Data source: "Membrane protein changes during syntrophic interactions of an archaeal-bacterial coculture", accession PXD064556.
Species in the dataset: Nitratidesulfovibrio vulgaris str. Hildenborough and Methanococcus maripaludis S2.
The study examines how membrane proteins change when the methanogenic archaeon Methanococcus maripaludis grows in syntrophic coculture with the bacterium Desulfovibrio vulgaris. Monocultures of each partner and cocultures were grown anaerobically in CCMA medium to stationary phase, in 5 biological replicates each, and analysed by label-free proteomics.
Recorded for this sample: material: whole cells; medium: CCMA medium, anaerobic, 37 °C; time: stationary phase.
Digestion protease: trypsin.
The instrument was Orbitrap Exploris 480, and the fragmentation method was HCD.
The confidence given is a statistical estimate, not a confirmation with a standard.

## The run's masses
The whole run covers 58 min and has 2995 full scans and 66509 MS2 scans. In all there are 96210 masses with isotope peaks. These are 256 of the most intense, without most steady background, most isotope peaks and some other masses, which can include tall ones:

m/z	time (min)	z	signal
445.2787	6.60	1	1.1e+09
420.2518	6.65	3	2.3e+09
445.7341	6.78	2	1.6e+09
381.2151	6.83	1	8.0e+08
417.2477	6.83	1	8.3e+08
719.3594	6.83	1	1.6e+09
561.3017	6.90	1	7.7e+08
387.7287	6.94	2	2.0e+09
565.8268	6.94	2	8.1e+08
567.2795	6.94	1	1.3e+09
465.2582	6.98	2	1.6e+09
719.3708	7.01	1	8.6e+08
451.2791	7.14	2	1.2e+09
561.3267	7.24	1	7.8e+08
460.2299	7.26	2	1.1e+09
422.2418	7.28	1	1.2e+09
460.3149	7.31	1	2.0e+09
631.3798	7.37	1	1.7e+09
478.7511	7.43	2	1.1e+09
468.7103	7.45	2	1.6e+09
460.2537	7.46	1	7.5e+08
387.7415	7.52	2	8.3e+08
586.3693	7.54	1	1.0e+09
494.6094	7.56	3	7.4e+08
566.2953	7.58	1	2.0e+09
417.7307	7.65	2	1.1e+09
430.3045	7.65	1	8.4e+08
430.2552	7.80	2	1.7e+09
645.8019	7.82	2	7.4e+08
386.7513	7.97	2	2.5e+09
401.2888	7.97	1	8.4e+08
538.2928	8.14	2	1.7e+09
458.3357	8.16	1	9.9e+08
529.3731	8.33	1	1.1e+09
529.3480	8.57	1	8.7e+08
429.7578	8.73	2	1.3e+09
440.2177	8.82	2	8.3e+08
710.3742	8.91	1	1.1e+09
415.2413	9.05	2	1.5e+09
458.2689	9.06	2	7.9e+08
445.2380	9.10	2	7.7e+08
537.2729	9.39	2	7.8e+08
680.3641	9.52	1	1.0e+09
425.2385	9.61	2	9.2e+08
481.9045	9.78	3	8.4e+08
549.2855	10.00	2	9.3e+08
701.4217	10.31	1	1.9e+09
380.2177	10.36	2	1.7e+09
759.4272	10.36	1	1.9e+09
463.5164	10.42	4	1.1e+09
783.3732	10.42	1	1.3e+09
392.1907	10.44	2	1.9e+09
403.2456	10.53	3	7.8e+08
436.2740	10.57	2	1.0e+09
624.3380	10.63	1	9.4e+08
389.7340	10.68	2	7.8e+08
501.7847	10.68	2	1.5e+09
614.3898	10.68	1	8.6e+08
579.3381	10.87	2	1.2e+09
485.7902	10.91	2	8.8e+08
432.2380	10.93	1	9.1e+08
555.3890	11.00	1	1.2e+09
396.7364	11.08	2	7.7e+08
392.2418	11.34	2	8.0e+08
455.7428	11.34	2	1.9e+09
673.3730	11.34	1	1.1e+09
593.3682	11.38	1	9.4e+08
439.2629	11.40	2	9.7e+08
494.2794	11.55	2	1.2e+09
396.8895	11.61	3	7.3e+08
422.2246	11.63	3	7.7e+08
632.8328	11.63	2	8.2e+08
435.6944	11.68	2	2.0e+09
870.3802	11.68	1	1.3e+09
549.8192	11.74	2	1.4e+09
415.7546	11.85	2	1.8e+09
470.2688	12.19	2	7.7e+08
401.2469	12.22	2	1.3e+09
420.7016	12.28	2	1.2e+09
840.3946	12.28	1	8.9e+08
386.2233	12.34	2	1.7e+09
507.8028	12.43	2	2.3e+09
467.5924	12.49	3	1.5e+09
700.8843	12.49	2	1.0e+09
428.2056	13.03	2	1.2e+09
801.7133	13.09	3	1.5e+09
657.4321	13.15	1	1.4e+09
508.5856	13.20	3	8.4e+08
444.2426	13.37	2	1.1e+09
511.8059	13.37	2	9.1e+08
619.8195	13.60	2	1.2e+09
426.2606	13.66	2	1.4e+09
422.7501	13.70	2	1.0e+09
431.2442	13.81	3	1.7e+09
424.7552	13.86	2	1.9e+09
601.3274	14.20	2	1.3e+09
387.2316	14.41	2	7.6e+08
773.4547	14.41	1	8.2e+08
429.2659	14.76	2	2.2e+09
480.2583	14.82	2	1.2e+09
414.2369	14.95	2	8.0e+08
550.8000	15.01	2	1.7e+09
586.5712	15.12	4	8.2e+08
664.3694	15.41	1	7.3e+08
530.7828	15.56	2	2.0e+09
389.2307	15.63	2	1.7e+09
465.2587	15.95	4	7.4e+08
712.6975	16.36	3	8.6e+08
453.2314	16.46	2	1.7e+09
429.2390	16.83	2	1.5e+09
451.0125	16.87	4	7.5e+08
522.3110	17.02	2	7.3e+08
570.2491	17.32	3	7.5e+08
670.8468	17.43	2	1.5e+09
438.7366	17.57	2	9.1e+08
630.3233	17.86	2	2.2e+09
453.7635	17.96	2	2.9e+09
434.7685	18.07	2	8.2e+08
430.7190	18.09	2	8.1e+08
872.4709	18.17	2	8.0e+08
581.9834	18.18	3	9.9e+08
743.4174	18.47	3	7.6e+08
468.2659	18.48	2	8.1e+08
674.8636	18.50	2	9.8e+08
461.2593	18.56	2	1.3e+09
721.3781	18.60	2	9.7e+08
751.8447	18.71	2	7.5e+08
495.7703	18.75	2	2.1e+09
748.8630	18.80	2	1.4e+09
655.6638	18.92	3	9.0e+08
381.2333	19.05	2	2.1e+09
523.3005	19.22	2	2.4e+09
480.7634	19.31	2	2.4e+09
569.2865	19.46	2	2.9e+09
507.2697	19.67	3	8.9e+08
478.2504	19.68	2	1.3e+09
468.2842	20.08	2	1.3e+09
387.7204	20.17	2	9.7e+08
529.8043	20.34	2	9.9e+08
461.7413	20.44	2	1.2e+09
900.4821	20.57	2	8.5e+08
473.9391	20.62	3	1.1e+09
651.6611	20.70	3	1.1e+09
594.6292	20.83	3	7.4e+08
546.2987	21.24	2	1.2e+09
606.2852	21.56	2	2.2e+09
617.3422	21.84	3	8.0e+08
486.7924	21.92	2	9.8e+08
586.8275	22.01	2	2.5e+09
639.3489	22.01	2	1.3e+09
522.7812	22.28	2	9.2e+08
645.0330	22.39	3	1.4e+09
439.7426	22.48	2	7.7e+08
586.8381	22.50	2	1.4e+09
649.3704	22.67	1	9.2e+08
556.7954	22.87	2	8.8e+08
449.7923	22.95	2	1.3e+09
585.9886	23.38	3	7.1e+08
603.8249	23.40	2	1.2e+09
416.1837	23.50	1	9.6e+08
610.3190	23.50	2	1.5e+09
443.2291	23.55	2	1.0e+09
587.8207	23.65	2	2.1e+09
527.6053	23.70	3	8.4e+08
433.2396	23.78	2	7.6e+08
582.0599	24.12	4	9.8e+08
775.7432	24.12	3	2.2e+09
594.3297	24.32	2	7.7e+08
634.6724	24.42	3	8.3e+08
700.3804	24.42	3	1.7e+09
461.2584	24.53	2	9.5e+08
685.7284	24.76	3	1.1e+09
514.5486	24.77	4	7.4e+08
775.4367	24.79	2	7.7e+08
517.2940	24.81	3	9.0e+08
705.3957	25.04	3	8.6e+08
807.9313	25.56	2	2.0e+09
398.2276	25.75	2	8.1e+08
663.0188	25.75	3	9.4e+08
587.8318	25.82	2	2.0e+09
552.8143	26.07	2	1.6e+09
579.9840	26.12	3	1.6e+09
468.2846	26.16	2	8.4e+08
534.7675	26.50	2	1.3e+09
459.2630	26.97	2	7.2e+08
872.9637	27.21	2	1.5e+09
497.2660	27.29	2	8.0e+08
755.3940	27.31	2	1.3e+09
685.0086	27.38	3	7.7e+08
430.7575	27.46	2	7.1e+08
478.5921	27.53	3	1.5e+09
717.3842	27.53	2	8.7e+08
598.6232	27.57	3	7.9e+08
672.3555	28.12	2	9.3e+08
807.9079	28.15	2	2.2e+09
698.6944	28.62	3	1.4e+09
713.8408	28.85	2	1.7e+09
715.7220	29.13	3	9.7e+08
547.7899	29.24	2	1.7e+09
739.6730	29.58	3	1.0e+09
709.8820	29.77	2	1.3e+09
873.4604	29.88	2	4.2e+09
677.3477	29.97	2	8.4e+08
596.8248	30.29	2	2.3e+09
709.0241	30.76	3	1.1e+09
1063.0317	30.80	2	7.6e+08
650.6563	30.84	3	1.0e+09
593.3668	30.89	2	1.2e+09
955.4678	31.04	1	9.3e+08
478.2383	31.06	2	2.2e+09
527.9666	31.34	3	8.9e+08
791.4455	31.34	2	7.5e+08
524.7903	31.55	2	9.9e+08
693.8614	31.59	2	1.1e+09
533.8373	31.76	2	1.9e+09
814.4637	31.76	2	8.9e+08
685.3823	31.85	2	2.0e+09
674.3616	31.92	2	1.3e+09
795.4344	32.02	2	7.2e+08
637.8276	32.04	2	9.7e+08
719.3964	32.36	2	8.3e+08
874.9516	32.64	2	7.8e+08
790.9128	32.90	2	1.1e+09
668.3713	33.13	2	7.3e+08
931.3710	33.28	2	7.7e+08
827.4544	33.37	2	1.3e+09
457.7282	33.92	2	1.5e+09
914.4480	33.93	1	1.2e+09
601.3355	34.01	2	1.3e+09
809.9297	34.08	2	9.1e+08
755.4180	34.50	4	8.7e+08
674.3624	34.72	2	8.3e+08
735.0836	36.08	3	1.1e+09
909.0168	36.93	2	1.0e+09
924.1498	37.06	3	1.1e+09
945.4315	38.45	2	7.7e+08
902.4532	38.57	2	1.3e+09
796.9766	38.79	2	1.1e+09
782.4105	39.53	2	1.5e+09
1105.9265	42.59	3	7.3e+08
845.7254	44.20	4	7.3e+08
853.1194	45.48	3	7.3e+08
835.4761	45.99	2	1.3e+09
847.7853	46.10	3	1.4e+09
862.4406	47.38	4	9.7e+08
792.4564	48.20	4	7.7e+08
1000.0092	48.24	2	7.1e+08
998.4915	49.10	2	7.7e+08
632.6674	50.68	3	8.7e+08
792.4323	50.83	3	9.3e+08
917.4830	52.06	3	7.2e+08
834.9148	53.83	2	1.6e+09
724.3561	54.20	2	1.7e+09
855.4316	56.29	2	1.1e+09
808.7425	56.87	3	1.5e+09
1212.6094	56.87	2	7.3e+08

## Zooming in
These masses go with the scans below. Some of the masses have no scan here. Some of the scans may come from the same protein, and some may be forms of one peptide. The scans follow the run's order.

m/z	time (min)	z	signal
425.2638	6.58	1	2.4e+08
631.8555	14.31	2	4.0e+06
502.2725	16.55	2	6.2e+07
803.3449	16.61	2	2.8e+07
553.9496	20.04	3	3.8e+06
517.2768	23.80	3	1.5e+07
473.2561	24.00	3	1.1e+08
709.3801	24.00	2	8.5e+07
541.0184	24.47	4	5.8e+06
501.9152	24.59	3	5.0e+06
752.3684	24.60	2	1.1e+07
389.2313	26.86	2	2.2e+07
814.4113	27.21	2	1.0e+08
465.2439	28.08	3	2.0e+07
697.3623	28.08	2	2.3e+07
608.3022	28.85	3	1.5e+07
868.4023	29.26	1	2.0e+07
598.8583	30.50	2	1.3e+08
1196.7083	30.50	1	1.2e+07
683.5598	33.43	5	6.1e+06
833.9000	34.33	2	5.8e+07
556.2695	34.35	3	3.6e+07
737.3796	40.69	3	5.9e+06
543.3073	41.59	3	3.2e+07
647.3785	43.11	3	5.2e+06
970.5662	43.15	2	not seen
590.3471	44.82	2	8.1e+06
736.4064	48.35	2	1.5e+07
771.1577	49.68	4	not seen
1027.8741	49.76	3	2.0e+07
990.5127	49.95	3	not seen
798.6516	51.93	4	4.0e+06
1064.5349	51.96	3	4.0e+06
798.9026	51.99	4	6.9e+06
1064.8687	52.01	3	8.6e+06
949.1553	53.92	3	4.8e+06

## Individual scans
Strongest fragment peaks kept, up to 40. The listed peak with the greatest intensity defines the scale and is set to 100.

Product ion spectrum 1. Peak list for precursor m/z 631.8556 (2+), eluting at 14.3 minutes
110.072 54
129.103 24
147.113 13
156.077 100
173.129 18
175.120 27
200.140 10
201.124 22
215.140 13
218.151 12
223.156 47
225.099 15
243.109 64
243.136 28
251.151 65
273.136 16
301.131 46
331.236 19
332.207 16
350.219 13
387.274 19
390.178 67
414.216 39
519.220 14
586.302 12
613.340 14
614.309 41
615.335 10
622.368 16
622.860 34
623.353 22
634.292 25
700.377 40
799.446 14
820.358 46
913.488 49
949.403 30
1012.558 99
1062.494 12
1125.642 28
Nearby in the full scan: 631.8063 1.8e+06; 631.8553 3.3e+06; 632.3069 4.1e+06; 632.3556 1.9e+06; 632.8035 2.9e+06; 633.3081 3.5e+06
Top candidate: HLVNVGSVGQPR
Est. probability: 0.99
Assigned peaks: 175.120: y1, 700.377: y7, 799.446: y8, 913.488: y9, 1012.558: y10, 1125.642: y11, 251.151: b2, 350.219: b3, 332.207: b3-H2O, 223.156: a2, 110.072: imm H

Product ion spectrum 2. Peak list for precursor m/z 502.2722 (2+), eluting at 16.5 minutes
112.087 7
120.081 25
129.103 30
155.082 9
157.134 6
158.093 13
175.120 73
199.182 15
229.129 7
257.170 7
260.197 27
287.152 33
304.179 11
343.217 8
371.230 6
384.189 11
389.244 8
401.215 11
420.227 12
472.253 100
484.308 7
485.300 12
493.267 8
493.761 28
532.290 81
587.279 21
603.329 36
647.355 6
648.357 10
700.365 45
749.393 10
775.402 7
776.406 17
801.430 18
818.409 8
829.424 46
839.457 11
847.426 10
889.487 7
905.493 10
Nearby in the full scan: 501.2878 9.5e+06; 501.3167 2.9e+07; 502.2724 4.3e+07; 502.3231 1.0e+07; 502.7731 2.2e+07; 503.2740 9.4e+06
Top candidate: FRLDAPER
Est. probability: 0.99
Assigned peaks: 175.120: y1, 401.215: y3, 472.253: y4, 587.279: y5, 304.179: b2, 532.290: b4, 603.329: b5, 829.424: b7, 158.093: y1-NH3, 384.189: y3-NH3, 420.227: y7-NH3(2+), 287.152: b2-NH3, 801.430: a7, 493.267: precursor-H2O(2+), 493.761: precursor-NH3(2+), 112.087: imm R-NH3, 120.081: imm F

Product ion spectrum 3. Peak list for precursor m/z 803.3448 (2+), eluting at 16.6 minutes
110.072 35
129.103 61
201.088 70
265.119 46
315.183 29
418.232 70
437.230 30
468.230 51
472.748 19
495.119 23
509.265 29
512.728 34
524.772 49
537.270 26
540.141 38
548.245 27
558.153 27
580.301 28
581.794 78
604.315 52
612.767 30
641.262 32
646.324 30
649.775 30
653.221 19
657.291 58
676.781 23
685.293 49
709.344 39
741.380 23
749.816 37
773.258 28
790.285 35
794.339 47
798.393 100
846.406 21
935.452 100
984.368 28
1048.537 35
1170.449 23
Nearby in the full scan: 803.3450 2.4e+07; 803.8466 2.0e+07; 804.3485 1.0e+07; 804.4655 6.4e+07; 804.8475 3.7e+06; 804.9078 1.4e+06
Top candidate: unknown

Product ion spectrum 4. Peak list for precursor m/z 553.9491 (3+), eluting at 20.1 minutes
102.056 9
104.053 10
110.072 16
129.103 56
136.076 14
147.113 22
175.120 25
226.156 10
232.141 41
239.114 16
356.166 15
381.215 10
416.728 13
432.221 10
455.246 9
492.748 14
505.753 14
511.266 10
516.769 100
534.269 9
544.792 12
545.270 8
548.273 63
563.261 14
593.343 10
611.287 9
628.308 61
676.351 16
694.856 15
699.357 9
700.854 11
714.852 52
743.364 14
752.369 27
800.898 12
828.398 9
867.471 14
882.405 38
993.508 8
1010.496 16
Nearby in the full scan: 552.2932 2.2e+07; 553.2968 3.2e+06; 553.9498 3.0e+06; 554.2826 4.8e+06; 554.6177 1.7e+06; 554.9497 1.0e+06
Top candidate: RDQLDAERIMAEGR
Est. probability: 0.99
Assigned peaks: 175.120: y1, 232.141: y2, 432.221: y4, 563.261: y5, 676.351: y6, 416.728: y7(2+), 516.769: y9(2+), 694.856: y12(2+), 752.369: y13(2+), 628.308: b5, 828.398: b7, 492.748: b8(2+), 714.852: b12(2+), 743.364: b13(2+), 611.287: b5-NH3, 548.273: precursor-NH3(3+), 102.056: imm E, 104.053: imm M

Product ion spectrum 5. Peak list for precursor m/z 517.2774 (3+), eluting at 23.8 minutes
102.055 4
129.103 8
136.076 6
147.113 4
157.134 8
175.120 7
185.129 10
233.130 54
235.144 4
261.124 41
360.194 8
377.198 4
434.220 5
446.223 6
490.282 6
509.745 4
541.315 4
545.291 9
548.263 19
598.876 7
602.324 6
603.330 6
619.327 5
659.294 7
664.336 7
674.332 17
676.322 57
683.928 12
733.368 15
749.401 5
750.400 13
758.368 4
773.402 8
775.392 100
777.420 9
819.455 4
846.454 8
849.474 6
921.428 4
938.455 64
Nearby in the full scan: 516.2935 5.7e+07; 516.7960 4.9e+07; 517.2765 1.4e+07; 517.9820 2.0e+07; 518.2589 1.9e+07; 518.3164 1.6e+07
Top candidate: RMTGVEVLEEMKK
Est. probability: 0.90
Assigned peaks: 147.113: y1, 664.336: y5, 777.420: y6, 446.223: b4, 545.291: b5, 674.332: b6, 773.402: b7, 129.103: y1-H2O, 102.055: imm E
Looks chimeric with: STLNEIMAR, charge 2, m/z 517.77; its peaks: 175.120: y1, 377.198: y3, 490.282: y4, 619.327: y5, 733.368: y6, 846.454: y7

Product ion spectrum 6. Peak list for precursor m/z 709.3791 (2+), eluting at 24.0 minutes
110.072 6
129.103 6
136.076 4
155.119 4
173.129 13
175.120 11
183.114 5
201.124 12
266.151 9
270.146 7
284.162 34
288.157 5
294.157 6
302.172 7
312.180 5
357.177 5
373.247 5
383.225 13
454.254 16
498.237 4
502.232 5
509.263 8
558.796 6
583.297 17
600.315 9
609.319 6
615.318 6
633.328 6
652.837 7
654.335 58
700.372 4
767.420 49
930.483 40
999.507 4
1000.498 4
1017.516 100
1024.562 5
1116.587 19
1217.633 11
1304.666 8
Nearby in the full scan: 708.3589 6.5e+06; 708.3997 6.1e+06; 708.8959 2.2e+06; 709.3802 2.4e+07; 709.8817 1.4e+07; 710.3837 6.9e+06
Top candidate: ISTVSYIAEAAHR
Est. probability: 0.99
Assigned peaks: 175.120: y1, 312.180: y2, 454.254: y4, 583.297: y5, 654.335: y6, 767.420: y7, 930.483: y8, 1017.516: y9, 509.263: y9(2+), 1116.587: y10, 558.796: y10(2+), 1217.633: y11, 609.319: y11(2+), 1304.666: y12, 652.837: y12(2+), 201.124: b2, 302.172: b3, 999.507: y9-H2O, 1000.498: y9-NH3, 600.315: y11-H2O(2+), 183.114: b2-H2O, 284.162: b3-H2O, 633.328: b6-H2O, 173.129: a2, 700.372: precursor-H2O(2+), 270.146: internal STV-H2O, 288.157: internal STV, 110.072: imm H, 136.076: imm Y

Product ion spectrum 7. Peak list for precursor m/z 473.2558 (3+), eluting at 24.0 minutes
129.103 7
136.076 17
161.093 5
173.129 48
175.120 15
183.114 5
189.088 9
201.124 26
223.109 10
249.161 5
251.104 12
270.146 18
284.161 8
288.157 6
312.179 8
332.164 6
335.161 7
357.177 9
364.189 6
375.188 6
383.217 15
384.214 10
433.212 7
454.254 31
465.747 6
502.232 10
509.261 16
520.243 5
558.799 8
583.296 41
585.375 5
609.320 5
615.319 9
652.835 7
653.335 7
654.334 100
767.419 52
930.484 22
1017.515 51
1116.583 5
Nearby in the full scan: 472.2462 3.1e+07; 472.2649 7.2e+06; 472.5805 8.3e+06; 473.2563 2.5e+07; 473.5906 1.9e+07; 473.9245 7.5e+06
Same neutral mass as scan 6, at another charge and at about the same time. Recurring here: that scan's y7, y8, y9, y9(2+), y10, y10(2+), y11(2+) and y12(2+).
Top candidate: ISTVSYIAEAAHR
Est. probability: 0.99
Assigned peaks: 175.120: y1, 312.179: y2, 383.217: y3, 454.254: y4, 583.296: y5, 654.334: y6, 767.419: y7, 384.214: y7(2+), 930.484: y8, 465.747: y8(2+), 1017.515: y9, 509.261: y9(2+), 1116.583: y10, 558.799: y10(2+), 609.320: y11(2+), 652.835: y12(2+), 201.124: b2, 183.114: b2-H2O, 284.161: b3-H2O, 173.129: a2, 161.093: internal ST-CO, 189.088: internal ST, 223.109: internal SY-CO, 251.104: internal SY, 270.146: internal STV-H2O, 288.157: internal STV, 364.189: internal SYI, 375.188: internal STVS, 136.076: imm Y, 653.335: y12(2+) M+1

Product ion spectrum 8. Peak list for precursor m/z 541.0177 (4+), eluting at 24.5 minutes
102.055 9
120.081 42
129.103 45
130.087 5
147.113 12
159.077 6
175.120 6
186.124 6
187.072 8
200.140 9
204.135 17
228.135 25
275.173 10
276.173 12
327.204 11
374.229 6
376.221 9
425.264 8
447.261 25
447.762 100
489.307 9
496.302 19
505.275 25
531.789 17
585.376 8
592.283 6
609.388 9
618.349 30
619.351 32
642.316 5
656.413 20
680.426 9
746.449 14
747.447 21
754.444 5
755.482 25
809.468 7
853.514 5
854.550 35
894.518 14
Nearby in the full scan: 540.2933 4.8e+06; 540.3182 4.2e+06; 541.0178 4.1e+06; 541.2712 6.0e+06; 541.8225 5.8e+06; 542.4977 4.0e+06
Top candidate: QGHHVTAFTDEEEAIAHIR
Est. probability: 0.90
Assigned peaks: 175.120: y1, 425.264: y3, 496.302: y4, 609.388: y5, 680.426: y6, 809.468: y7, 642.316: y11(2+), 102.055: imm E, 120.081: imm F
Looks chimeric with: VQVVAIVTPR, charge 2, m/z 541.34; its peaks: 228.135: b2, 327.204: b3, 585.376: y5, 656.413: y6, 755.482: y7, 854.550: y8

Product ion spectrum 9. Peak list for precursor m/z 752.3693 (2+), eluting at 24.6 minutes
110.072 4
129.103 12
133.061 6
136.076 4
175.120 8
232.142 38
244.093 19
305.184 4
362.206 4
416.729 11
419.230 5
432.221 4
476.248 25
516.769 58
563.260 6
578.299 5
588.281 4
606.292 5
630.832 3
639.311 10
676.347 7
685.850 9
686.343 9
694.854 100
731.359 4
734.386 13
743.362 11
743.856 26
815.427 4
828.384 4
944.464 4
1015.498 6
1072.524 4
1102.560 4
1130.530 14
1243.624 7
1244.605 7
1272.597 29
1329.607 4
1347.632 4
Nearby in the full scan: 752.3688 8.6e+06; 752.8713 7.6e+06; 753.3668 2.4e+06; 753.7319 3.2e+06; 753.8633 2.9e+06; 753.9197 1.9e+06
Compared with scan 4, the neutral mass is about 156.10 Da lighter. The peaks in common include scan 4's y1, y2, y4, y5, y6, y7(2+), y9(2+) and y12(2+).
Top candidate: DQLDAERIMAEGR
Est. probability: 0.99
Assigned peaks: 175.120: y1, 232.142: y2, 432.221: y4, 563.260: y5, 676.347: y6, 416.729: y7(2+), 516.769: y9(2+), 630.832: y11(2+), 694.854: y12(2+), 244.093: b2, 828.384: b7, 1072.524: b9, 1272.597: b11, 1329.607: b12, 815.427: y7-NH3, 944.464: y8-NH3, 1015.498: y9-NH3, 1130.530: y10-NH3, 1243.624: y11-NH3, 685.850: y12-H2O(2+), 686.343: y12-NH3(2+), 1244.605: a11, 743.362: precursor-H2O(2+), 743.856: precursor-NH3(2+)

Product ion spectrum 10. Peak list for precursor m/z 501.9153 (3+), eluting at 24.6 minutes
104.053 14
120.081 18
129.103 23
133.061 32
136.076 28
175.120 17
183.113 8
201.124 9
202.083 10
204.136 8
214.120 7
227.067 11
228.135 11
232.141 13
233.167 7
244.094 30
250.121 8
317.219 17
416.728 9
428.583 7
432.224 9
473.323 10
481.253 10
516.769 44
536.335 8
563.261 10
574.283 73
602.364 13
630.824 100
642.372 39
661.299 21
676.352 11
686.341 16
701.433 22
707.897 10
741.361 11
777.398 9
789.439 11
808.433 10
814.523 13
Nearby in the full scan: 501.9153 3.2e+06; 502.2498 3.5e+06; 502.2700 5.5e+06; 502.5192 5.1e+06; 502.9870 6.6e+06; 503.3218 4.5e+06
Same neutral mass as scan 9, at another charge and at about the same time. Recurring here: scan 9's y1, y2, y4, y5, y6, y7(2+), y9(2+) and y11(2+).
Top candidate: DQLDAERIMAEGR
Est. probability: 0.99
Assigned peaks: 175.120: y1, 232.141: y2, 432.224: y4, 563.261: y5, 676.352: y6, 416.728: y7(2+), 481.253: y8(2+), 516.769: y9(2+), 574.283: y10(2+), 630.824: y11(2+), 244.094: b2, 686.341: y12-NH3(2+), 227.067: b2-NH3, 104.053: imm M

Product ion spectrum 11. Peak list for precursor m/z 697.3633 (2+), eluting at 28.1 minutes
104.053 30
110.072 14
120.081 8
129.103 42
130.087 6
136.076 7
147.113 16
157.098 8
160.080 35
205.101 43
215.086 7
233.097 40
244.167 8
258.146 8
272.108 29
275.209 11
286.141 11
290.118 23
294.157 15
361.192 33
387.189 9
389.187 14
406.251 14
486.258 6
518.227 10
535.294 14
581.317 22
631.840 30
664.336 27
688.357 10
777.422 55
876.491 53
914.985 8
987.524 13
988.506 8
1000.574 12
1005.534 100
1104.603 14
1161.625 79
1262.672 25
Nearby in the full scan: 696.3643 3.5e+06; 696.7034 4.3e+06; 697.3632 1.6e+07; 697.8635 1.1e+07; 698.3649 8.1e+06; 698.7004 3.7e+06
Relative to scan 5, the neutral mass is about 156.10 Da lighter. Shared peaks include scan 5's y1, y5 and y6. Moved by the same mass: scan 5's b4 to 290.118 (b3 here), b5 to 389.187 (b4 here), b6 to 518.227 (b5 here).
Top candidate: MTGVEVLEEMKK
Est. probability: 0.99
Assigned peaks: 147.113: y1, 275.209: y2, 406.251: y3, 535.294: y4, 664.336: y5, 777.422: y6, 876.491: y7, 1005.534: y8, 1104.603: y9, 1161.625: y10, 581.317: y10(2+), 1262.672: y11, 631.840: y11(2+), 233.097: b2, 290.118: b3, 389.187: b4, 518.227: b5, 129.103: y1-H2O, 130.087: y1-NH3, 987.524: y8-H2O, 988.506: y8-NH3, 215.086: b2-H2O, 272.108: b3-H2O, 205.101: a2, 361.192: a4, 688.357: precursor-H2O(2+), 157.098: internal GV, 258.146: internal TGV, 286.141: internal GVE, 387.189: internal TGVE, 104.053: imm M

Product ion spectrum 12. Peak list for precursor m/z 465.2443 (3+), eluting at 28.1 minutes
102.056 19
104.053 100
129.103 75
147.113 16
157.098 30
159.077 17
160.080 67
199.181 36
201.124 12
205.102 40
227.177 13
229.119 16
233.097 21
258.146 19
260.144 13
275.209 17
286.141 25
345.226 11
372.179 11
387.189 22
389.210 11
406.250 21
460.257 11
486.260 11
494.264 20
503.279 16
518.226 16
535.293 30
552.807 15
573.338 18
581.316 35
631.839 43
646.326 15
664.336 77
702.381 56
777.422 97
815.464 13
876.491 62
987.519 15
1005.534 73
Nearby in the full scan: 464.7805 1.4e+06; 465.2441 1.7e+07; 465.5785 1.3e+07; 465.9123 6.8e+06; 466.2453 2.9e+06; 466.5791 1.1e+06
The same neutral mass as scan 11, at another charge and at about the same time. Recurring here: scan 11's y3, y4, y5, y6, y7, y8, y10(2+) and y11(2+).
Top candidate: MTGVEVLEEMKK
Est. probability: 0.99
Assigned peaks: 147.113: y1, 275.209: y2, 406.250: y3, 535.293: y4, 664.336: y5, 777.422: y6, 389.210: y6(2+), 876.491: y7, 1005.534: y8, 552.807: y9(2+), 581.316: y10(2+), 631.839: y11(2+), 233.097: b2, 518.226: b5, 129.103: y1-H2O, 646.326: y5-H2O, 987.519: y8-H2O, 494.264: y8-H2O(2+), 205.102: a2, 157.098: internal GV, 159.077: internal TG, 201.124: internal VE-CO, 229.119: internal VE, 258.146: internal TGV, 260.144: internal MK, 286.141: internal GVE, 372.179: internal LEE, 387.189: internal TGVE, 102.056: imm E, 104.053: imm M

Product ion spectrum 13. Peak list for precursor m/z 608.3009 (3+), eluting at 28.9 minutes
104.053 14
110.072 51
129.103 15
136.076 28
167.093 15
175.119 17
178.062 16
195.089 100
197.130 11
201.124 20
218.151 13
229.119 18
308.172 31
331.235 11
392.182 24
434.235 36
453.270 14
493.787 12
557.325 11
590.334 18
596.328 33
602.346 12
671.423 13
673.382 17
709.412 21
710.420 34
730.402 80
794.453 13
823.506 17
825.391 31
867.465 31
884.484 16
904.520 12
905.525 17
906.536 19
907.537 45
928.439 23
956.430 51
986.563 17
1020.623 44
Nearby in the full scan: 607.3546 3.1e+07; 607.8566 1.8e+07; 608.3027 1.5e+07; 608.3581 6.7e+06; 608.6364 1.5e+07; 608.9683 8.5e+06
Top candidate: RDAFYTAMHGAWLQR
Est. probability: 0.90
Assigned peaks: 175.119: y1, 602.346: y4, 673.382: y5, 730.402: y6, 867.465: y7, 434.235: y7(2+), 825.391: b7, 956.430: b8, 928.439: a8, 104.053: imm M, 110.072: imm H, 136.076: imm Y

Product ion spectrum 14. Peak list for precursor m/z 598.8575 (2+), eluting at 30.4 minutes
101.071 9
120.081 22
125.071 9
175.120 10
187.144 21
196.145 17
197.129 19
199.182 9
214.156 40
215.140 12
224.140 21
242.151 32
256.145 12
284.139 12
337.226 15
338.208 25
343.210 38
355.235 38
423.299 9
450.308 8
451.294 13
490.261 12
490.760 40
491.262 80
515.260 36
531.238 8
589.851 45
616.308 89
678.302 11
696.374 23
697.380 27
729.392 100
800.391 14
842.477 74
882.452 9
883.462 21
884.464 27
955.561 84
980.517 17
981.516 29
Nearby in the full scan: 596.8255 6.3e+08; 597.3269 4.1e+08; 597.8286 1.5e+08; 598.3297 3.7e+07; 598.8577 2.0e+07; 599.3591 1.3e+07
Top candidate: QLLLLTGDAPR
Est. probability: 0.99
Assigned peaks: 175.120: y1, 343.210: y3, 515.260: y5, 616.308: y6, 729.392: y7, 842.477: y8, 955.561: y9, 242.151: b2, 355.235: b3, 224.140: b2-H2O, 337.226: b3-H2O, 338.208: b3-NH3, 450.308: b4-H2O, 451.294: b4-NH3, 101.071: a1, 214.156: a2, 589.851: precursor-H2O(2+), 187.144: internal LT-CO, 197.129: internal LT-H2O, 215.140: internal LT

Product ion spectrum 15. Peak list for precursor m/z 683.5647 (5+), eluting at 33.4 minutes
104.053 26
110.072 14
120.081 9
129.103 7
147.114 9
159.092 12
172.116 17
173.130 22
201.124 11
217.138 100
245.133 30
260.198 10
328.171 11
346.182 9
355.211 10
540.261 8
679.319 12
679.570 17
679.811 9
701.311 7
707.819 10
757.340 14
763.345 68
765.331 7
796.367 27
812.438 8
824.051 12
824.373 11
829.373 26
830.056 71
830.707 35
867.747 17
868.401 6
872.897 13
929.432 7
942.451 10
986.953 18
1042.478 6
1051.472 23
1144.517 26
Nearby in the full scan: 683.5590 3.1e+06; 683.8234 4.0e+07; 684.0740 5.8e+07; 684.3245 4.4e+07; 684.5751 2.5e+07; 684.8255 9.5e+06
Top candidate: QGHHVTAFTDEEEAIAHIRDKGADLAILDIK
Est. probability: 0.60
Alternative assignments: something else, probability 0.40
Assigned peaks: 147.114: y1, 260.198: y2, 812.438: y22(3+), 129.103: y1-H2O, 824.373: b15-H2O(2+), 110.072: imm H, 120.081: imm F
Looks chimeric with: MLTVWEDLSKDGYDHLTEEDAHK, charge 4, m/z 683.82; its peaks: 245.133: b2, 346.182: b3, 355.211: y3, 829.373: y7, 942.451: y8

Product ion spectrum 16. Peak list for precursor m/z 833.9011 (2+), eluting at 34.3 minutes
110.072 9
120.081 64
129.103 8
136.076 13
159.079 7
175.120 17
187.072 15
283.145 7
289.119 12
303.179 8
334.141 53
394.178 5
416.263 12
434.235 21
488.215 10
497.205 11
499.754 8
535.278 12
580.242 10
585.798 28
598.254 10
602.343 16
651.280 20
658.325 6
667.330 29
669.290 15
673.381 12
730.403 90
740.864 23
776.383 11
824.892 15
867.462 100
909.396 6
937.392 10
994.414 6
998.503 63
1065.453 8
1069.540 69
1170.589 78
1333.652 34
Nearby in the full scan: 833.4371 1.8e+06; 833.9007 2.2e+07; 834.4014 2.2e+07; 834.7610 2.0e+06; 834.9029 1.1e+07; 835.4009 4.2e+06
Compared with scan 13, this peptide measures about 156.09 Da lighter. Shared peaks include that scan's y1, y4, y5, y6, y7 and y7(2+). Moved by the same mass: scan 13's b7 to 669.290 (b6 here).
Top candidate: DAFYTAMHGAWLQR
Est. probability: 0.99
Assigned peaks: 175.120: y1, 303.179: y2, 416.263: y3, 602.343: y4, 673.381: y5, 730.403: y6, 867.462: y7, 434.235: y7(2+), 998.503: y8, 499.754: y8(2+), 1069.540: y9, 535.278: y9(2+), 1170.589: y10, 585.798: y10(2+), 1333.652: y11, 667.330: y11(2+), 740.864: y12(2+), 776.383: y13(2+), 187.072: b2, 334.141: b3, 497.205: b4, 598.254: b5, 669.290: b6, 937.392: b8, 994.414: b9, 1065.453: b10, 658.325: y11-H2O(2+), 580.242: b5-H2O, 651.280: b6-H2O, 159.079: a2, 909.396: a8, 824.892: precursor-H2O(2+), 110.072: imm H, 120.081: imm F, 136.076: imm Y

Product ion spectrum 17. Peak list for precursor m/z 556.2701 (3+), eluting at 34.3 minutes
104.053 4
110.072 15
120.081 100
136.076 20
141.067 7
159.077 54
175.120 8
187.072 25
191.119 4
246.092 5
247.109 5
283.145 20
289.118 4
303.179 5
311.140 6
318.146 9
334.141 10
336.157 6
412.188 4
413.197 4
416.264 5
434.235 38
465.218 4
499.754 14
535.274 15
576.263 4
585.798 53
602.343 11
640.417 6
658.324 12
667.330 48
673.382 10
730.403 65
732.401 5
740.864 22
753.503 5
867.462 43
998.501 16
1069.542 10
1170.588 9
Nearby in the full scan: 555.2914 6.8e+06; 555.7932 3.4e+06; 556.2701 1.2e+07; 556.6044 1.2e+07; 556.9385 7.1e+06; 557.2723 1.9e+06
Same neutral mass as scan 16, in a different charge state and at about the same time. The peaks in common include scan 16's y8, y8(2+), y9, y9(2+), y10, y10(2+), y11(2+) and y12(2+).
Top candidate: DAFYTAMHGAWLQR
Est. probability: 0.99
Assigned peaks: 175.120: y1, 303.179: y2, 416.264: y3, 602.343: y4, 673.382: y5, 730.403: y6, 867.462: y7, 434.235: y7(2+), 998.501: y8, 499.754: y8(2+), 1069.542: y9, 535.274: y9(2+), 1170.588: y10, 585.798: y10(2+), 667.330: y11(2+), 740.864: y12(2+), 187.072: b2, 334.141: b3, 658.324: y11-H2O(2+), 159.077: a2, 283.145: internal FY-CO, 311.140: internal FY, 318.146: internal YTA-H2O, 336.157: internal YTA, 412.188: internal FYT, 104.053: imm M, 110.072: imm H, 120.081: imm F, 136.076: imm Y

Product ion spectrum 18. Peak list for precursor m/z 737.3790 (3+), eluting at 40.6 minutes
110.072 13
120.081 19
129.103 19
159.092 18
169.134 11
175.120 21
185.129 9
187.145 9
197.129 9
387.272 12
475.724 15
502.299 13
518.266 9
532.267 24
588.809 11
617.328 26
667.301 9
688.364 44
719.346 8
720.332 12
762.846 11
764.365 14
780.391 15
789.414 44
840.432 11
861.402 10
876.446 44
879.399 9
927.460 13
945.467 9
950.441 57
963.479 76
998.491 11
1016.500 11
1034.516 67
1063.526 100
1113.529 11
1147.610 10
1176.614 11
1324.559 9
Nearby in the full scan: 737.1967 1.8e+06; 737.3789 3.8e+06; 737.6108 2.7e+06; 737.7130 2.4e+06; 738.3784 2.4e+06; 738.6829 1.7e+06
Top candidate: WPHETLDALIASSTADDVLR
Est. probability: 0.99
Assigned peaks: 175.120: y1, 387.272: y3, 502.299: y4, 617.328: y5, 688.364: y6, 789.414: y7, 876.446: y8, 963.479: y9, 1034.516: y10, 1147.610: y11, 879.399: b7, 950.441: b8, 475.724: b8(2+), 1063.526: b9, 532.267: b9(2+), 1176.614: b10, 588.809: b10(2+), 945.467: y9-H2O, 1016.500: y10-H2O, 185.129: internal AL, 110.072: imm H, 159.092: imm W

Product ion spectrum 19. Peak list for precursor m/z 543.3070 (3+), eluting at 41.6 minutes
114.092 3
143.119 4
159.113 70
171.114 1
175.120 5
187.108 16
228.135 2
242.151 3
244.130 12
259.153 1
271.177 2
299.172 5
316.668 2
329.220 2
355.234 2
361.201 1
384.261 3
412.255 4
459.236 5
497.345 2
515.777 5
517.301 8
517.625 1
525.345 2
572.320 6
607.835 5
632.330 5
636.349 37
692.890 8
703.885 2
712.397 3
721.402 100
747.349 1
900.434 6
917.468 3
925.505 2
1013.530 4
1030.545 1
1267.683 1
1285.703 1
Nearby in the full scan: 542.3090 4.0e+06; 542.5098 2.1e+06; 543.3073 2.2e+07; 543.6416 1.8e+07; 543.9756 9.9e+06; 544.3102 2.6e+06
Top candidate: SVGLGALLGLDDWRR
Est. probability: 0.99
Assigned peaks: 175.120: y1, 517.301: y3, 259.153: y3(2+), 632.330: y4, 316.668: y4(2+), 747.349: y5, 917.468: y7, 459.236: y7(2+), 1030.545: y8, 515.777: y8(2+), 572.320: y9(2+), 607.835: y10(2+), 636.349: y11(2+), 692.890: y12(2+), 721.402: y13(2+), 187.108: b2, 244.130: b3, 900.434: y7-NH3, 712.397: y13-H2O(2+), 159.113: a2, 143.119: internal GL-CO, 171.114: internal GL, 228.135: internal GLG, 242.151: internal LGA, 299.172: internal GLGA, 355.234: internal LGAL

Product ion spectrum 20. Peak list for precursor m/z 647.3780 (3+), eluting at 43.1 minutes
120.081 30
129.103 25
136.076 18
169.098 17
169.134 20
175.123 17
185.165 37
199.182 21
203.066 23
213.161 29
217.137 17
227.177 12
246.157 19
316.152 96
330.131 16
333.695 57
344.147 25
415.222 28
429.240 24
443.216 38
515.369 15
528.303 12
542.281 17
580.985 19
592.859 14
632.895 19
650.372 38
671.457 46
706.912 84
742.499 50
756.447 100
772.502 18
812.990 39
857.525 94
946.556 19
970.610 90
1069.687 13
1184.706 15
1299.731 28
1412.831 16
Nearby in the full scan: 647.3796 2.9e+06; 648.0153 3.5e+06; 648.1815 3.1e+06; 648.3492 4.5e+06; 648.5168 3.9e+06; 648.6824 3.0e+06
Top candidate: SDIIVLDDVIDAGVLVKR
Est. probability: 0.99
Assigned peaks: 175.123: y1, 515.369: y4, 671.457: y6, 742.499: y7, 857.525: y8, 970.610: y9, 1069.687: y10, 1184.706: y11, 592.859: y11(2+), 1299.731: y12, 650.372: y12(2+), 1412.831: y13, 706.912: y13(2+), 756.447: y14(2+), 812.990: y15(2+), 203.066: b2, 316.152: b3, 429.240: b4, 528.303: b5, 185.165: internal IV-CO, 199.182: internal II-CO, 213.161: internal IV, 227.177: internal II, 330.131: internal DDV, 344.147: internal LDD, 443.216: internal VLDD

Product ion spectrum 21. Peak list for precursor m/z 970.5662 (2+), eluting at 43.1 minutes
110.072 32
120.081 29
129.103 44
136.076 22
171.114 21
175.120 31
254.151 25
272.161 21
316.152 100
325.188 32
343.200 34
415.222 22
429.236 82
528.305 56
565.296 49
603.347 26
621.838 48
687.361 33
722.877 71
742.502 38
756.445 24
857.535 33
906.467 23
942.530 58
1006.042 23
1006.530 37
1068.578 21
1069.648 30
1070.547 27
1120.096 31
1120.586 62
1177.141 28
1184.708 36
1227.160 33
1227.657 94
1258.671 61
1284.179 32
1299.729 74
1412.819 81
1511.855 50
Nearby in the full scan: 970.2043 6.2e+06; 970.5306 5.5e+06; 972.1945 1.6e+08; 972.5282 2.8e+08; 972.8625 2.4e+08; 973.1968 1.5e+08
The same neutral mass as scan 20, in a different charge state and at about the same time. Recurring here: scan 20's b5, y1, y7, y8, y11, y12, y13 and y14(2+).
Top candidate: SDIIVLDDVIDAGVLVKR
Est. probability: 0.90
Assigned peaks: 175.120: y1, 742.502: y7, 857.535: y8, 1184.708: y11, 1299.729: y12, 1412.819: y13, 756.445: y14(2+), 316.152: b3, 429.236: b4, 528.305: b5
Looks chimeric with: LGTAITIVEGLDRLAPTEDPEIGQTLGK, charge 3, m/z 969.87; its peaks: 171.114: b2, 272.161: b3, 343.200: b4, 603.347: y6, 942.530: y9

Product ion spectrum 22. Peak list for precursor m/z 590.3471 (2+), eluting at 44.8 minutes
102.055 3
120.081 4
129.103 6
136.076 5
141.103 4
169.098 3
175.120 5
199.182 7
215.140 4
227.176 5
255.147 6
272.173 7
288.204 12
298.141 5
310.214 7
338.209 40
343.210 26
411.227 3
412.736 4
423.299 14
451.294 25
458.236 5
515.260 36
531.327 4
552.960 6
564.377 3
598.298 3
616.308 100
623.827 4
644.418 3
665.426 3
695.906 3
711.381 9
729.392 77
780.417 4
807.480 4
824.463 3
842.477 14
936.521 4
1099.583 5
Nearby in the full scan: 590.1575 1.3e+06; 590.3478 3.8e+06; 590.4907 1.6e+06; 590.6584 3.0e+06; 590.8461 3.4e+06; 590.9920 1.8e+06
Compared with scan 14, this peptide measures about 17.02 Da lighter. Recurring here: scan 14's y1, y3, y5, y6, y7 and y8. Moved by the same mass: scan 14's b3 to 338.209.
Top candidate: [-17.0265]-QLLLLTGDAPR
Est. probability: 0.99
Assigned peaks: 175.120: y1, 272.173: y2, 343.210: y3, 458.236: y4, 515.260: y5, 616.308: y6, 729.392: y7, 842.477: y8, 338.209: b3, 451.294: b4, 564.377: b5, 665.426: b6, 255.147: y2-NH3, 598.298: y6-H2O, 711.381: y7-H2O, 824.463: y8-H2O, 412.736: y8-H2O(2+), 310.214: a3, 423.299: a4, 141.103: internal AP-CO, 169.098: internal AP, 199.182: internal LL-CO, 215.140: internal LT, 227.176: internal LL
Looks chimeric with: IPAEIFYEYIKDLR, charge 3, m/z 590.66; its peaks: 288.204: y2, 411.227: b4, 531.327: y4, 807.480: y6, 936.521: y7, 1099.583: y8

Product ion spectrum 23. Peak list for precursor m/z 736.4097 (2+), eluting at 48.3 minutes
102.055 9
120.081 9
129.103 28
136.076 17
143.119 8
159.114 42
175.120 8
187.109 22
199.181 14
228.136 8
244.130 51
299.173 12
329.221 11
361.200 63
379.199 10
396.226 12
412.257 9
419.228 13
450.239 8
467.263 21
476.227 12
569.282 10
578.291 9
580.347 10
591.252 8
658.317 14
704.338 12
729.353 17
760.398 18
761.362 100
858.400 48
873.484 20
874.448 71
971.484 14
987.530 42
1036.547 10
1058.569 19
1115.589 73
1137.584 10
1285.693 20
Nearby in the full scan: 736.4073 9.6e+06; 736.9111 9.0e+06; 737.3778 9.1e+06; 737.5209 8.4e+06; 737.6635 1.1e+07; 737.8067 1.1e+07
Compared with scan 19, this peptide measures about 156.09 Da lighter. Recurring here: that scan's b2, b3 and y1. Shifted by that mass: that scan's y3 to 361.200 (y2 here), y4 to 476.227 (y3 here), y5 to 591.252 (y4 here), y7 to 761.362 (y6 here), y8 to 874.448 (y7 here).
Top candidate: SVGLGALLGLDDWR
Est. probability: 0.90
Assigned peaks: 175.120: y1, 361.200: y2, 476.227: y3, 591.252: y4, 704.338: y5, 761.362: y6, 874.448: y7, 987.530: y8, 1058.569: y9, 1115.589: y10, 1285.693: y12, 187.109: b2, 244.130: b3, 396.226: b5-H2O, 467.263: b6-H2O, 580.347: b7-H2O, 159.114: a2, 228.136: internal GLG, 299.173: internal GLGA
Looks chimeric with: DRSDLAAELTTYLNNLSQGK, charge 3, m/z 737.05; its peaks: 419.228: y4, 658.317: b6, 729.353: b7, 760.398: y7, 858.400: b8, 873.484: y8, 971.484: b9, 1036.547: y9

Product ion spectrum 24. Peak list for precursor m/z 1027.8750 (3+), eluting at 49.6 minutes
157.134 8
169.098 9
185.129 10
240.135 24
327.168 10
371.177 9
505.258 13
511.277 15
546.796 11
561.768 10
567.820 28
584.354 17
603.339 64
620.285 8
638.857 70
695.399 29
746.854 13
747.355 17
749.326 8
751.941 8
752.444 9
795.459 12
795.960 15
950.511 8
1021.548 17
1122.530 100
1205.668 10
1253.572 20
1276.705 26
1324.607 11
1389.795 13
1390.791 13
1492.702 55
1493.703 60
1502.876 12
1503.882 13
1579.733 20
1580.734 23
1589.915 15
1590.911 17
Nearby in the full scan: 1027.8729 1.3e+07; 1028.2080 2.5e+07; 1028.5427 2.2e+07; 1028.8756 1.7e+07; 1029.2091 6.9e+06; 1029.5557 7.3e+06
Top candidate: ALAATRPGPADLAALLSPAAMPYLEDMAQR
Est. probability: 0.98
Assigned peaks: 505.258: y4, 620.285: y5, 749.326: y6, 1122.530: y9, 561.768: y9(2+), 1253.572: y10, 1324.607: y11, 1492.702: y13, 746.854: y13(2+), 1579.733: y14, 185.129: b2, 584.354: b6, 1021.548: b11, 511.277: b11(2+), 567.820: b12(2+), 1205.668: b13, 603.339: b13(2+), 1276.705: b14, 638.857: b14(2+), 1389.795: b15, 695.399: b15(2+), 1502.876: b16, 751.941: b16(2+), 1589.915: b17, 795.459: b17(2+), 157.134: a2, 169.098: internal PA, 240.135: internal PAA, 327.168: internal SPAA, 371.177: internal PAAM, 747.355: y13(2+) M+1, 752.444: b16(2+) M+1, 795.960: b17(2+) M+1, 1390.791: b15 M+1, 1493.703: y13 M+1, 1503.882: b16 M+1, 1580.734: y14 M+1, 1590.911: b17 M+1

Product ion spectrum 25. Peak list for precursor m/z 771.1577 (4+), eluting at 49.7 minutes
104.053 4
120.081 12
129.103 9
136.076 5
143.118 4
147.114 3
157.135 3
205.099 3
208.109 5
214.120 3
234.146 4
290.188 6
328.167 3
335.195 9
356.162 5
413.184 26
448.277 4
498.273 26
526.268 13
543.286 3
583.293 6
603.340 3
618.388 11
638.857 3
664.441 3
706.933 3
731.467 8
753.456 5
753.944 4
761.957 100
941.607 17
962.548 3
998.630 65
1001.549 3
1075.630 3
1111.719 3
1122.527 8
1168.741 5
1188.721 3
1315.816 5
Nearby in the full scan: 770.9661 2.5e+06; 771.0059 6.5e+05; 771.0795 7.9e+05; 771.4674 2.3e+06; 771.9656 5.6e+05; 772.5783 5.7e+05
The same neutral mass as scan 24, at another charge and at about the same time. Recurring here: scan 24's b13(2+), b14(2+) and y9.
Top candidate: ALAATRPGPADLAALLSPAAMPYLEDMAQR
Est. probability: 0.60
Alternative assignments: something else, probability 0.40
Assigned peaks: 1122.527: y9, 603.340: b13(2+), 638.857: b14(2+), 157.135: a2, 104.053: imm M, 136.076: imm Y
Looks chimeric with: QPFGIGPIIGLITSK, charge 2, m/z 770.96; its peaks: 147.114: y1, 234.146: y2, 335.195: y3, 448.277: y4, 731.467: y7, 941.607: y9, 998.630: y10

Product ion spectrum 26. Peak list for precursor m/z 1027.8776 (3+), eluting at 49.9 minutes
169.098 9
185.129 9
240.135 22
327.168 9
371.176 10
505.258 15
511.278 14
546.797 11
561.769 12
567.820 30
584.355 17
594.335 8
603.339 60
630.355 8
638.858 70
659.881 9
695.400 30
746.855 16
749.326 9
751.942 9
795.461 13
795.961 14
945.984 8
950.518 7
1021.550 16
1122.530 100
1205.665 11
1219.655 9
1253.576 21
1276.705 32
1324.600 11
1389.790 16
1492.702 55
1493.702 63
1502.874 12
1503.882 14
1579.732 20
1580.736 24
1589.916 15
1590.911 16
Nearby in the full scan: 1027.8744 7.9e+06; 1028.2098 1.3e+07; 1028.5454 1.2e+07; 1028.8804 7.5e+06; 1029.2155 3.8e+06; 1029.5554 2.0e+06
The same precursor as scan 24 and at about the same time. The peaks in common include scan 24's y6, y9, y9(2+), y10, y11, y13, y13(2+) and y14.
Top candidate: ALAATRPGPADLAALLSPAAMPYLEDMAQR
Est. probability: 0.90
Assigned peaks: 505.258: y4, 749.326: y6, 1122.530: y9, 561.769: y9(2+), 1253.576: y10, 1324.600: y11, 1492.702: y13, 746.855: y13(2+), 1579.732: y14, 185.129: b2, 584.355: b6, 1021.550: b11, 511.278: b11(2+), 567.820: b12(2+), 1205.665: b13, 603.339: b13(2+), 1276.705: b14, 638.858: b14(2+), 1389.790: b15, 695.400: b15(2+), 1502.874: b16, 751.942: b16(2+), 1589.916: b17, 795.461: b17(2+), 594.335: b13-H2O(2+), 169.098: internal PA, 240.135: internal PAA, 327.168: internal SPAA, 371.176: internal PAAM, 795.961: b17(2+) M+1, 1493.702: y13 M+1, 1503.882: b16 M+1, 1580.736: y14 M+1, 1590.911: b17 M+1

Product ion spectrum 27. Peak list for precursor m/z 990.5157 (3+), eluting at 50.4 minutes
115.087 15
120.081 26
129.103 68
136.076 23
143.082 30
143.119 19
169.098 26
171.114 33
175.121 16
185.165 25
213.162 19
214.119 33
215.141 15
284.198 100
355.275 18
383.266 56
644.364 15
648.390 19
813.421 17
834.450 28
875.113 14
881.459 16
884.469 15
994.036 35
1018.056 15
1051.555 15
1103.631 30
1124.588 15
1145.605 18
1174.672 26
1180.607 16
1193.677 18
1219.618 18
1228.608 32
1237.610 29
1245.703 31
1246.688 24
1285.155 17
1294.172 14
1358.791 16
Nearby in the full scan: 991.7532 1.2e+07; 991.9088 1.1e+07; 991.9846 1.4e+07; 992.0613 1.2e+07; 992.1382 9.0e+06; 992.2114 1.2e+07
Top candidate: no peptide assigned

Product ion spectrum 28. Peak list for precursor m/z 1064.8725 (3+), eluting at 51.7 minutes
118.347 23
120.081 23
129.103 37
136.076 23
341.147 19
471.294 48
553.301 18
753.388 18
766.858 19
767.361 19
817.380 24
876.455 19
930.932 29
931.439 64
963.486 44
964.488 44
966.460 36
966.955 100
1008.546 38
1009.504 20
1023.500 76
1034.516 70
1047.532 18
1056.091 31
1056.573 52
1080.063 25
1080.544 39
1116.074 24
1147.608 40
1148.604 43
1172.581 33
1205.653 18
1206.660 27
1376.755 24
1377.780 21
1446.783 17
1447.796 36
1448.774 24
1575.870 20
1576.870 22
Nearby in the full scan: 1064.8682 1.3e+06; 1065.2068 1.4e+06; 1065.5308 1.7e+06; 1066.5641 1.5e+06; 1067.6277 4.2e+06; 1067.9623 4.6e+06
Top candidate: SFYDELARWPHETLDALIASSTADDVLR as its M+1 isotope
Est. probability: 0.60
Alternative assignments: something else, probability 0.40
Assigned peaks: 876.455: y8, 963.486: y9, 1034.516: y10, 1147.608: y11, 1446.783: y14, 930.932: b15(2+), 966.460: b16(2+), 120.081: imm F, 136.076: imm Y, 931.439: b15(2+) M+1, 964.488: y9 M+1, 966.955: b16(2+) M+1, 1148.604: y11 M+1, 1447.796: y14 M+1

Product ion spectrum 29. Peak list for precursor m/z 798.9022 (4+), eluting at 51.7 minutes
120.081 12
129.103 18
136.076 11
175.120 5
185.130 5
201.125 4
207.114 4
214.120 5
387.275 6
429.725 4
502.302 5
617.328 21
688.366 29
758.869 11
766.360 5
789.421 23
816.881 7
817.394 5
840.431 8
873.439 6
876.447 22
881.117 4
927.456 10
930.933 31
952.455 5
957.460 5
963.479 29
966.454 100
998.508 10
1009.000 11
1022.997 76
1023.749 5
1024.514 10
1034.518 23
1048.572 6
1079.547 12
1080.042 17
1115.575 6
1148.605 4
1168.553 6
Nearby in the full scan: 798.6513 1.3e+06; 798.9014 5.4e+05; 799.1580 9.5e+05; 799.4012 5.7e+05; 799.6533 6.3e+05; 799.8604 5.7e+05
Top candidate: SFYDELARWPHETLDALIASSTADDVLR as its M+1 isotope
Est. probability: 0.99
Assigned peaks: 175.120: y1, 387.275: y3, 502.302: y4, 617.328: y5, 688.366: y6, 789.421: y7, 876.447: y8, 963.479: y9, 1034.518: y10, 1168.553: b9, 766.360: b12(2+), 816.881: b13(2+), 930.933: b15(2+), 966.454: b16(2+), 1022.997: b17(2+), 1079.547: b18(2+), 429.725: y8-H2O(2+), 957.460: b16-H2O(2+), 207.114: a2, 185.130: internal LA, 120.081: imm F, 136.076: imm Y, 1080.042: b18(2+) M+1

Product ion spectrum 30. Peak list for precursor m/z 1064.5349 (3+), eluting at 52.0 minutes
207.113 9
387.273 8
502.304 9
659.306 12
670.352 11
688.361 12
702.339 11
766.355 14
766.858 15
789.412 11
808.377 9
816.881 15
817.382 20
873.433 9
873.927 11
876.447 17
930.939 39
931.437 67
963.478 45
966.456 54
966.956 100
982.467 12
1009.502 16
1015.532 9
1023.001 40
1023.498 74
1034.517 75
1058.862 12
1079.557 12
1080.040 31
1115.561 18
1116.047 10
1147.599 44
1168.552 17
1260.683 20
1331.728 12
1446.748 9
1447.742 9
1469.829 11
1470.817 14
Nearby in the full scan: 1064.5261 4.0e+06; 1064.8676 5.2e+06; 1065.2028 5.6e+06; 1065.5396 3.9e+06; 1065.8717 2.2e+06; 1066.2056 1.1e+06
Relative to scan 18, the neutral mass is about 981.47 Da heavier. The peaks in common include that scan's y3, y4, y6, y7, y8, y9, y10 and y11. Moved by the same mass, divided by the ion's charge: scan 18's b8(2+) to 966.456 (b16(2+) here), b9(2+) to 1023.001 (b17(2+) here).
Top candidate: SFYDELARWPHETLDALIASSTADDVLR
Est. probability: 0.99
Assigned peaks: 387.273: y3, 502.304: y4, 688.361: y6, 789.412: y7, 876.447: y8, 963.478: y9, 1034.517: y10, 1147.599: y11, 1260.683: y12, 1331.728: y13, 1446.748: y14, 982.467: b8, 1168.552: b9, 766.355: b12(2+), 816.881: b13(2+), 930.939: b15(2+), 966.456: b16(2+), 1023.001: b17(2+), 670.352: y6-H2O, 207.113: a2, 1058.862: precursor-NH3(3+), 766.858: b12(2+) M+1, 817.382: b13(2+) M+1, 931.437: b15(2+) M+1, 966.956: b16(2+) M+1, 1023.498: b17(2+) M+1, 1447.742: y14 M+1

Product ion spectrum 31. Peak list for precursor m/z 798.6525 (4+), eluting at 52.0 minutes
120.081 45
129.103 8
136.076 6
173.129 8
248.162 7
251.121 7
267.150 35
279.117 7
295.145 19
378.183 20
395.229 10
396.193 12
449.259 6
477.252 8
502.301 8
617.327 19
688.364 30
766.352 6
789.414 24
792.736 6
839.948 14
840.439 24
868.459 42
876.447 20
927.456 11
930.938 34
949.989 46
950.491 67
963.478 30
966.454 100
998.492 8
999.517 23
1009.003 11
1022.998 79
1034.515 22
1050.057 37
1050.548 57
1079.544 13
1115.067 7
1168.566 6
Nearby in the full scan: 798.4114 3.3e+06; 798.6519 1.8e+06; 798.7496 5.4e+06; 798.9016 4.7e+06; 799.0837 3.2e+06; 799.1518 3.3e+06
Same neutral mass as scan 30, at another charge and at about the same time. Shared peaks include scan 30's b16(2+), b17(2+), y4, y6, y7, y8, y9 and y10.
Top candidate: SFYDELARWPHETLDALIASSTADDVLR
Est. probability: 0.90
Assigned peaks: 502.301: y4, 617.327: y5, 688.364: y6, 789.414: y7, 876.447: y8, 963.478: y9, 1034.515: y10, 766.352: b12(2+), 930.938: b15(2+), 966.454: b16(2+), 1022.998: b17(2+), 1079.544: b18(2+), 1115.067: b19(2+), 120.081: imm F, 136.076: imm Y

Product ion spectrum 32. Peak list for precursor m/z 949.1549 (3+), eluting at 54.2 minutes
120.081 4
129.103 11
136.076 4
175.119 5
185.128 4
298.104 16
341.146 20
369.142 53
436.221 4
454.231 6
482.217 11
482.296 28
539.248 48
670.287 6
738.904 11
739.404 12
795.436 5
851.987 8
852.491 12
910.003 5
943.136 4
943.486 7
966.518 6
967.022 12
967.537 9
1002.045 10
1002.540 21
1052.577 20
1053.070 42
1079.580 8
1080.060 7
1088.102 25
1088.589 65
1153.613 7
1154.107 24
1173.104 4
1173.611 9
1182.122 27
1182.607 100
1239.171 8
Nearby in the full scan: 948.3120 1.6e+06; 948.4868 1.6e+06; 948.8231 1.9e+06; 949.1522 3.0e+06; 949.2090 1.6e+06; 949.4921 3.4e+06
Top candidate: not identified

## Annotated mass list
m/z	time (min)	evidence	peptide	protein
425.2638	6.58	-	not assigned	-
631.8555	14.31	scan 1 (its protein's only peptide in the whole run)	HLVNVGSVGQPR	Ser/Thr protein phosphatase family (Q72EU0) (rests on one peptide)
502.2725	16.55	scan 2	FRLDAPER	thiH
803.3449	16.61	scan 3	not assigned	-
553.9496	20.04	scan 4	RDQLDAERIMAEGR	thiH
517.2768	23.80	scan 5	RMTGVEVLEEMKK	Response regulator (Q72FG6)
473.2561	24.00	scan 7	ISTVSYIAEAAHR	thiH
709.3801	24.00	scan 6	ISTVSYIAEAAHR	thiH
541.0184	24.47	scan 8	QGHHVTAFTDEEEAIAHIR	Response regulator (Q72FG6)
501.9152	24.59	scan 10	DQLDAERIMAEGR	thiH
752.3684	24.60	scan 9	DQLDAERIMAEGR	thiH
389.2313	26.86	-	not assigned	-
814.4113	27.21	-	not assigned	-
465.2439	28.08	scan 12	MTGVEVLEEMKK	Response regulator (Q72FG6)
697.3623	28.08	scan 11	MTGVEVLEEMKK	Response regulator (Q72FG6)
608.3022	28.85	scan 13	RDAFYTAMHGAWLQR	thiH
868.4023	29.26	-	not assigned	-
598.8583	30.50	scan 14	QLLLLTGDAPR	thiH
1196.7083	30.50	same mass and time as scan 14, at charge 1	QLLLLTGDAPR	thiH
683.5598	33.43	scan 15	QGHHVTAFTDEEEAIAHIRDKGADLAILDIK (uncertain)	Response regulator (Q72FG6), if the peptide is right
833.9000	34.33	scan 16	DAFYTAMHGAWLQR	thiH
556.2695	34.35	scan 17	DAFYTAMHGAWLQR	thiH
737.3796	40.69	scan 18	WPHETLDALIASSTADDVLR	thiH
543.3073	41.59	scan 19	SVGLGALLGLDDWRR	thiH
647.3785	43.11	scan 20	SDIIVLDDVIDAGVLVKR	Response regulator (Q72FG6)
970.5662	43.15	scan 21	SDIIVLDDVIDAGVLVKR	Response regulator (Q72FG6)
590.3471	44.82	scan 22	[-17.0265]-QLLLLTGDAPR	thiH
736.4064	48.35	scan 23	SVGLGALLGLDDWR	thiH
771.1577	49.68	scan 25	ALAATRPGPADLAALLSPAAMPYLEDMAQR (uncertain)	thiH, if the peptide is right
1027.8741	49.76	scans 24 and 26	ALAATRPGPADLAALLSPAAMPYLEDMAQR	thiH
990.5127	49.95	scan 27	not assigned	-
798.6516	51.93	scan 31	SFYDELARWPHETLDALIASSTADDVLR	thiH
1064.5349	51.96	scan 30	SFYDELARWPHETLDALIASSTADDVLR	thiH
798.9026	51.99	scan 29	SFYDELARWPHETLDALIASSTADDVLR as its M+1 isotope	thiH
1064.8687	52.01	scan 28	SFYDELARWPHETLDALIASSTADDVLR as its M+1 isotope (uncertain)	thiH, if the peptide is right
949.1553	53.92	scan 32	not assigned	-

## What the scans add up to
- Scans 2, 4, 6, 7, 9, 10, 13, 14, 16, 17, 18, 19, 22, 23, 24, 26, 29, 30 and 31: 12 peptides of ThiH protein (thiH, Q72AA4, Nitratidesulfovibrio vulgaris). These scans cover residues 2-59, 101-114, 123-146, 203-210 and 218-246 of its 444 residues. Scans 25 and 28 may belong here too.
- Scans 5, 8, 11, 12, 20 and 21: 4 peptides of Response regulator (DVU_0247, Q72FG6, Nitratidesulfovibrio vulgaris). These scans cover residues 2-19, 24-42 and 57-69 of its 119 residues. Scan 15 may belong here too.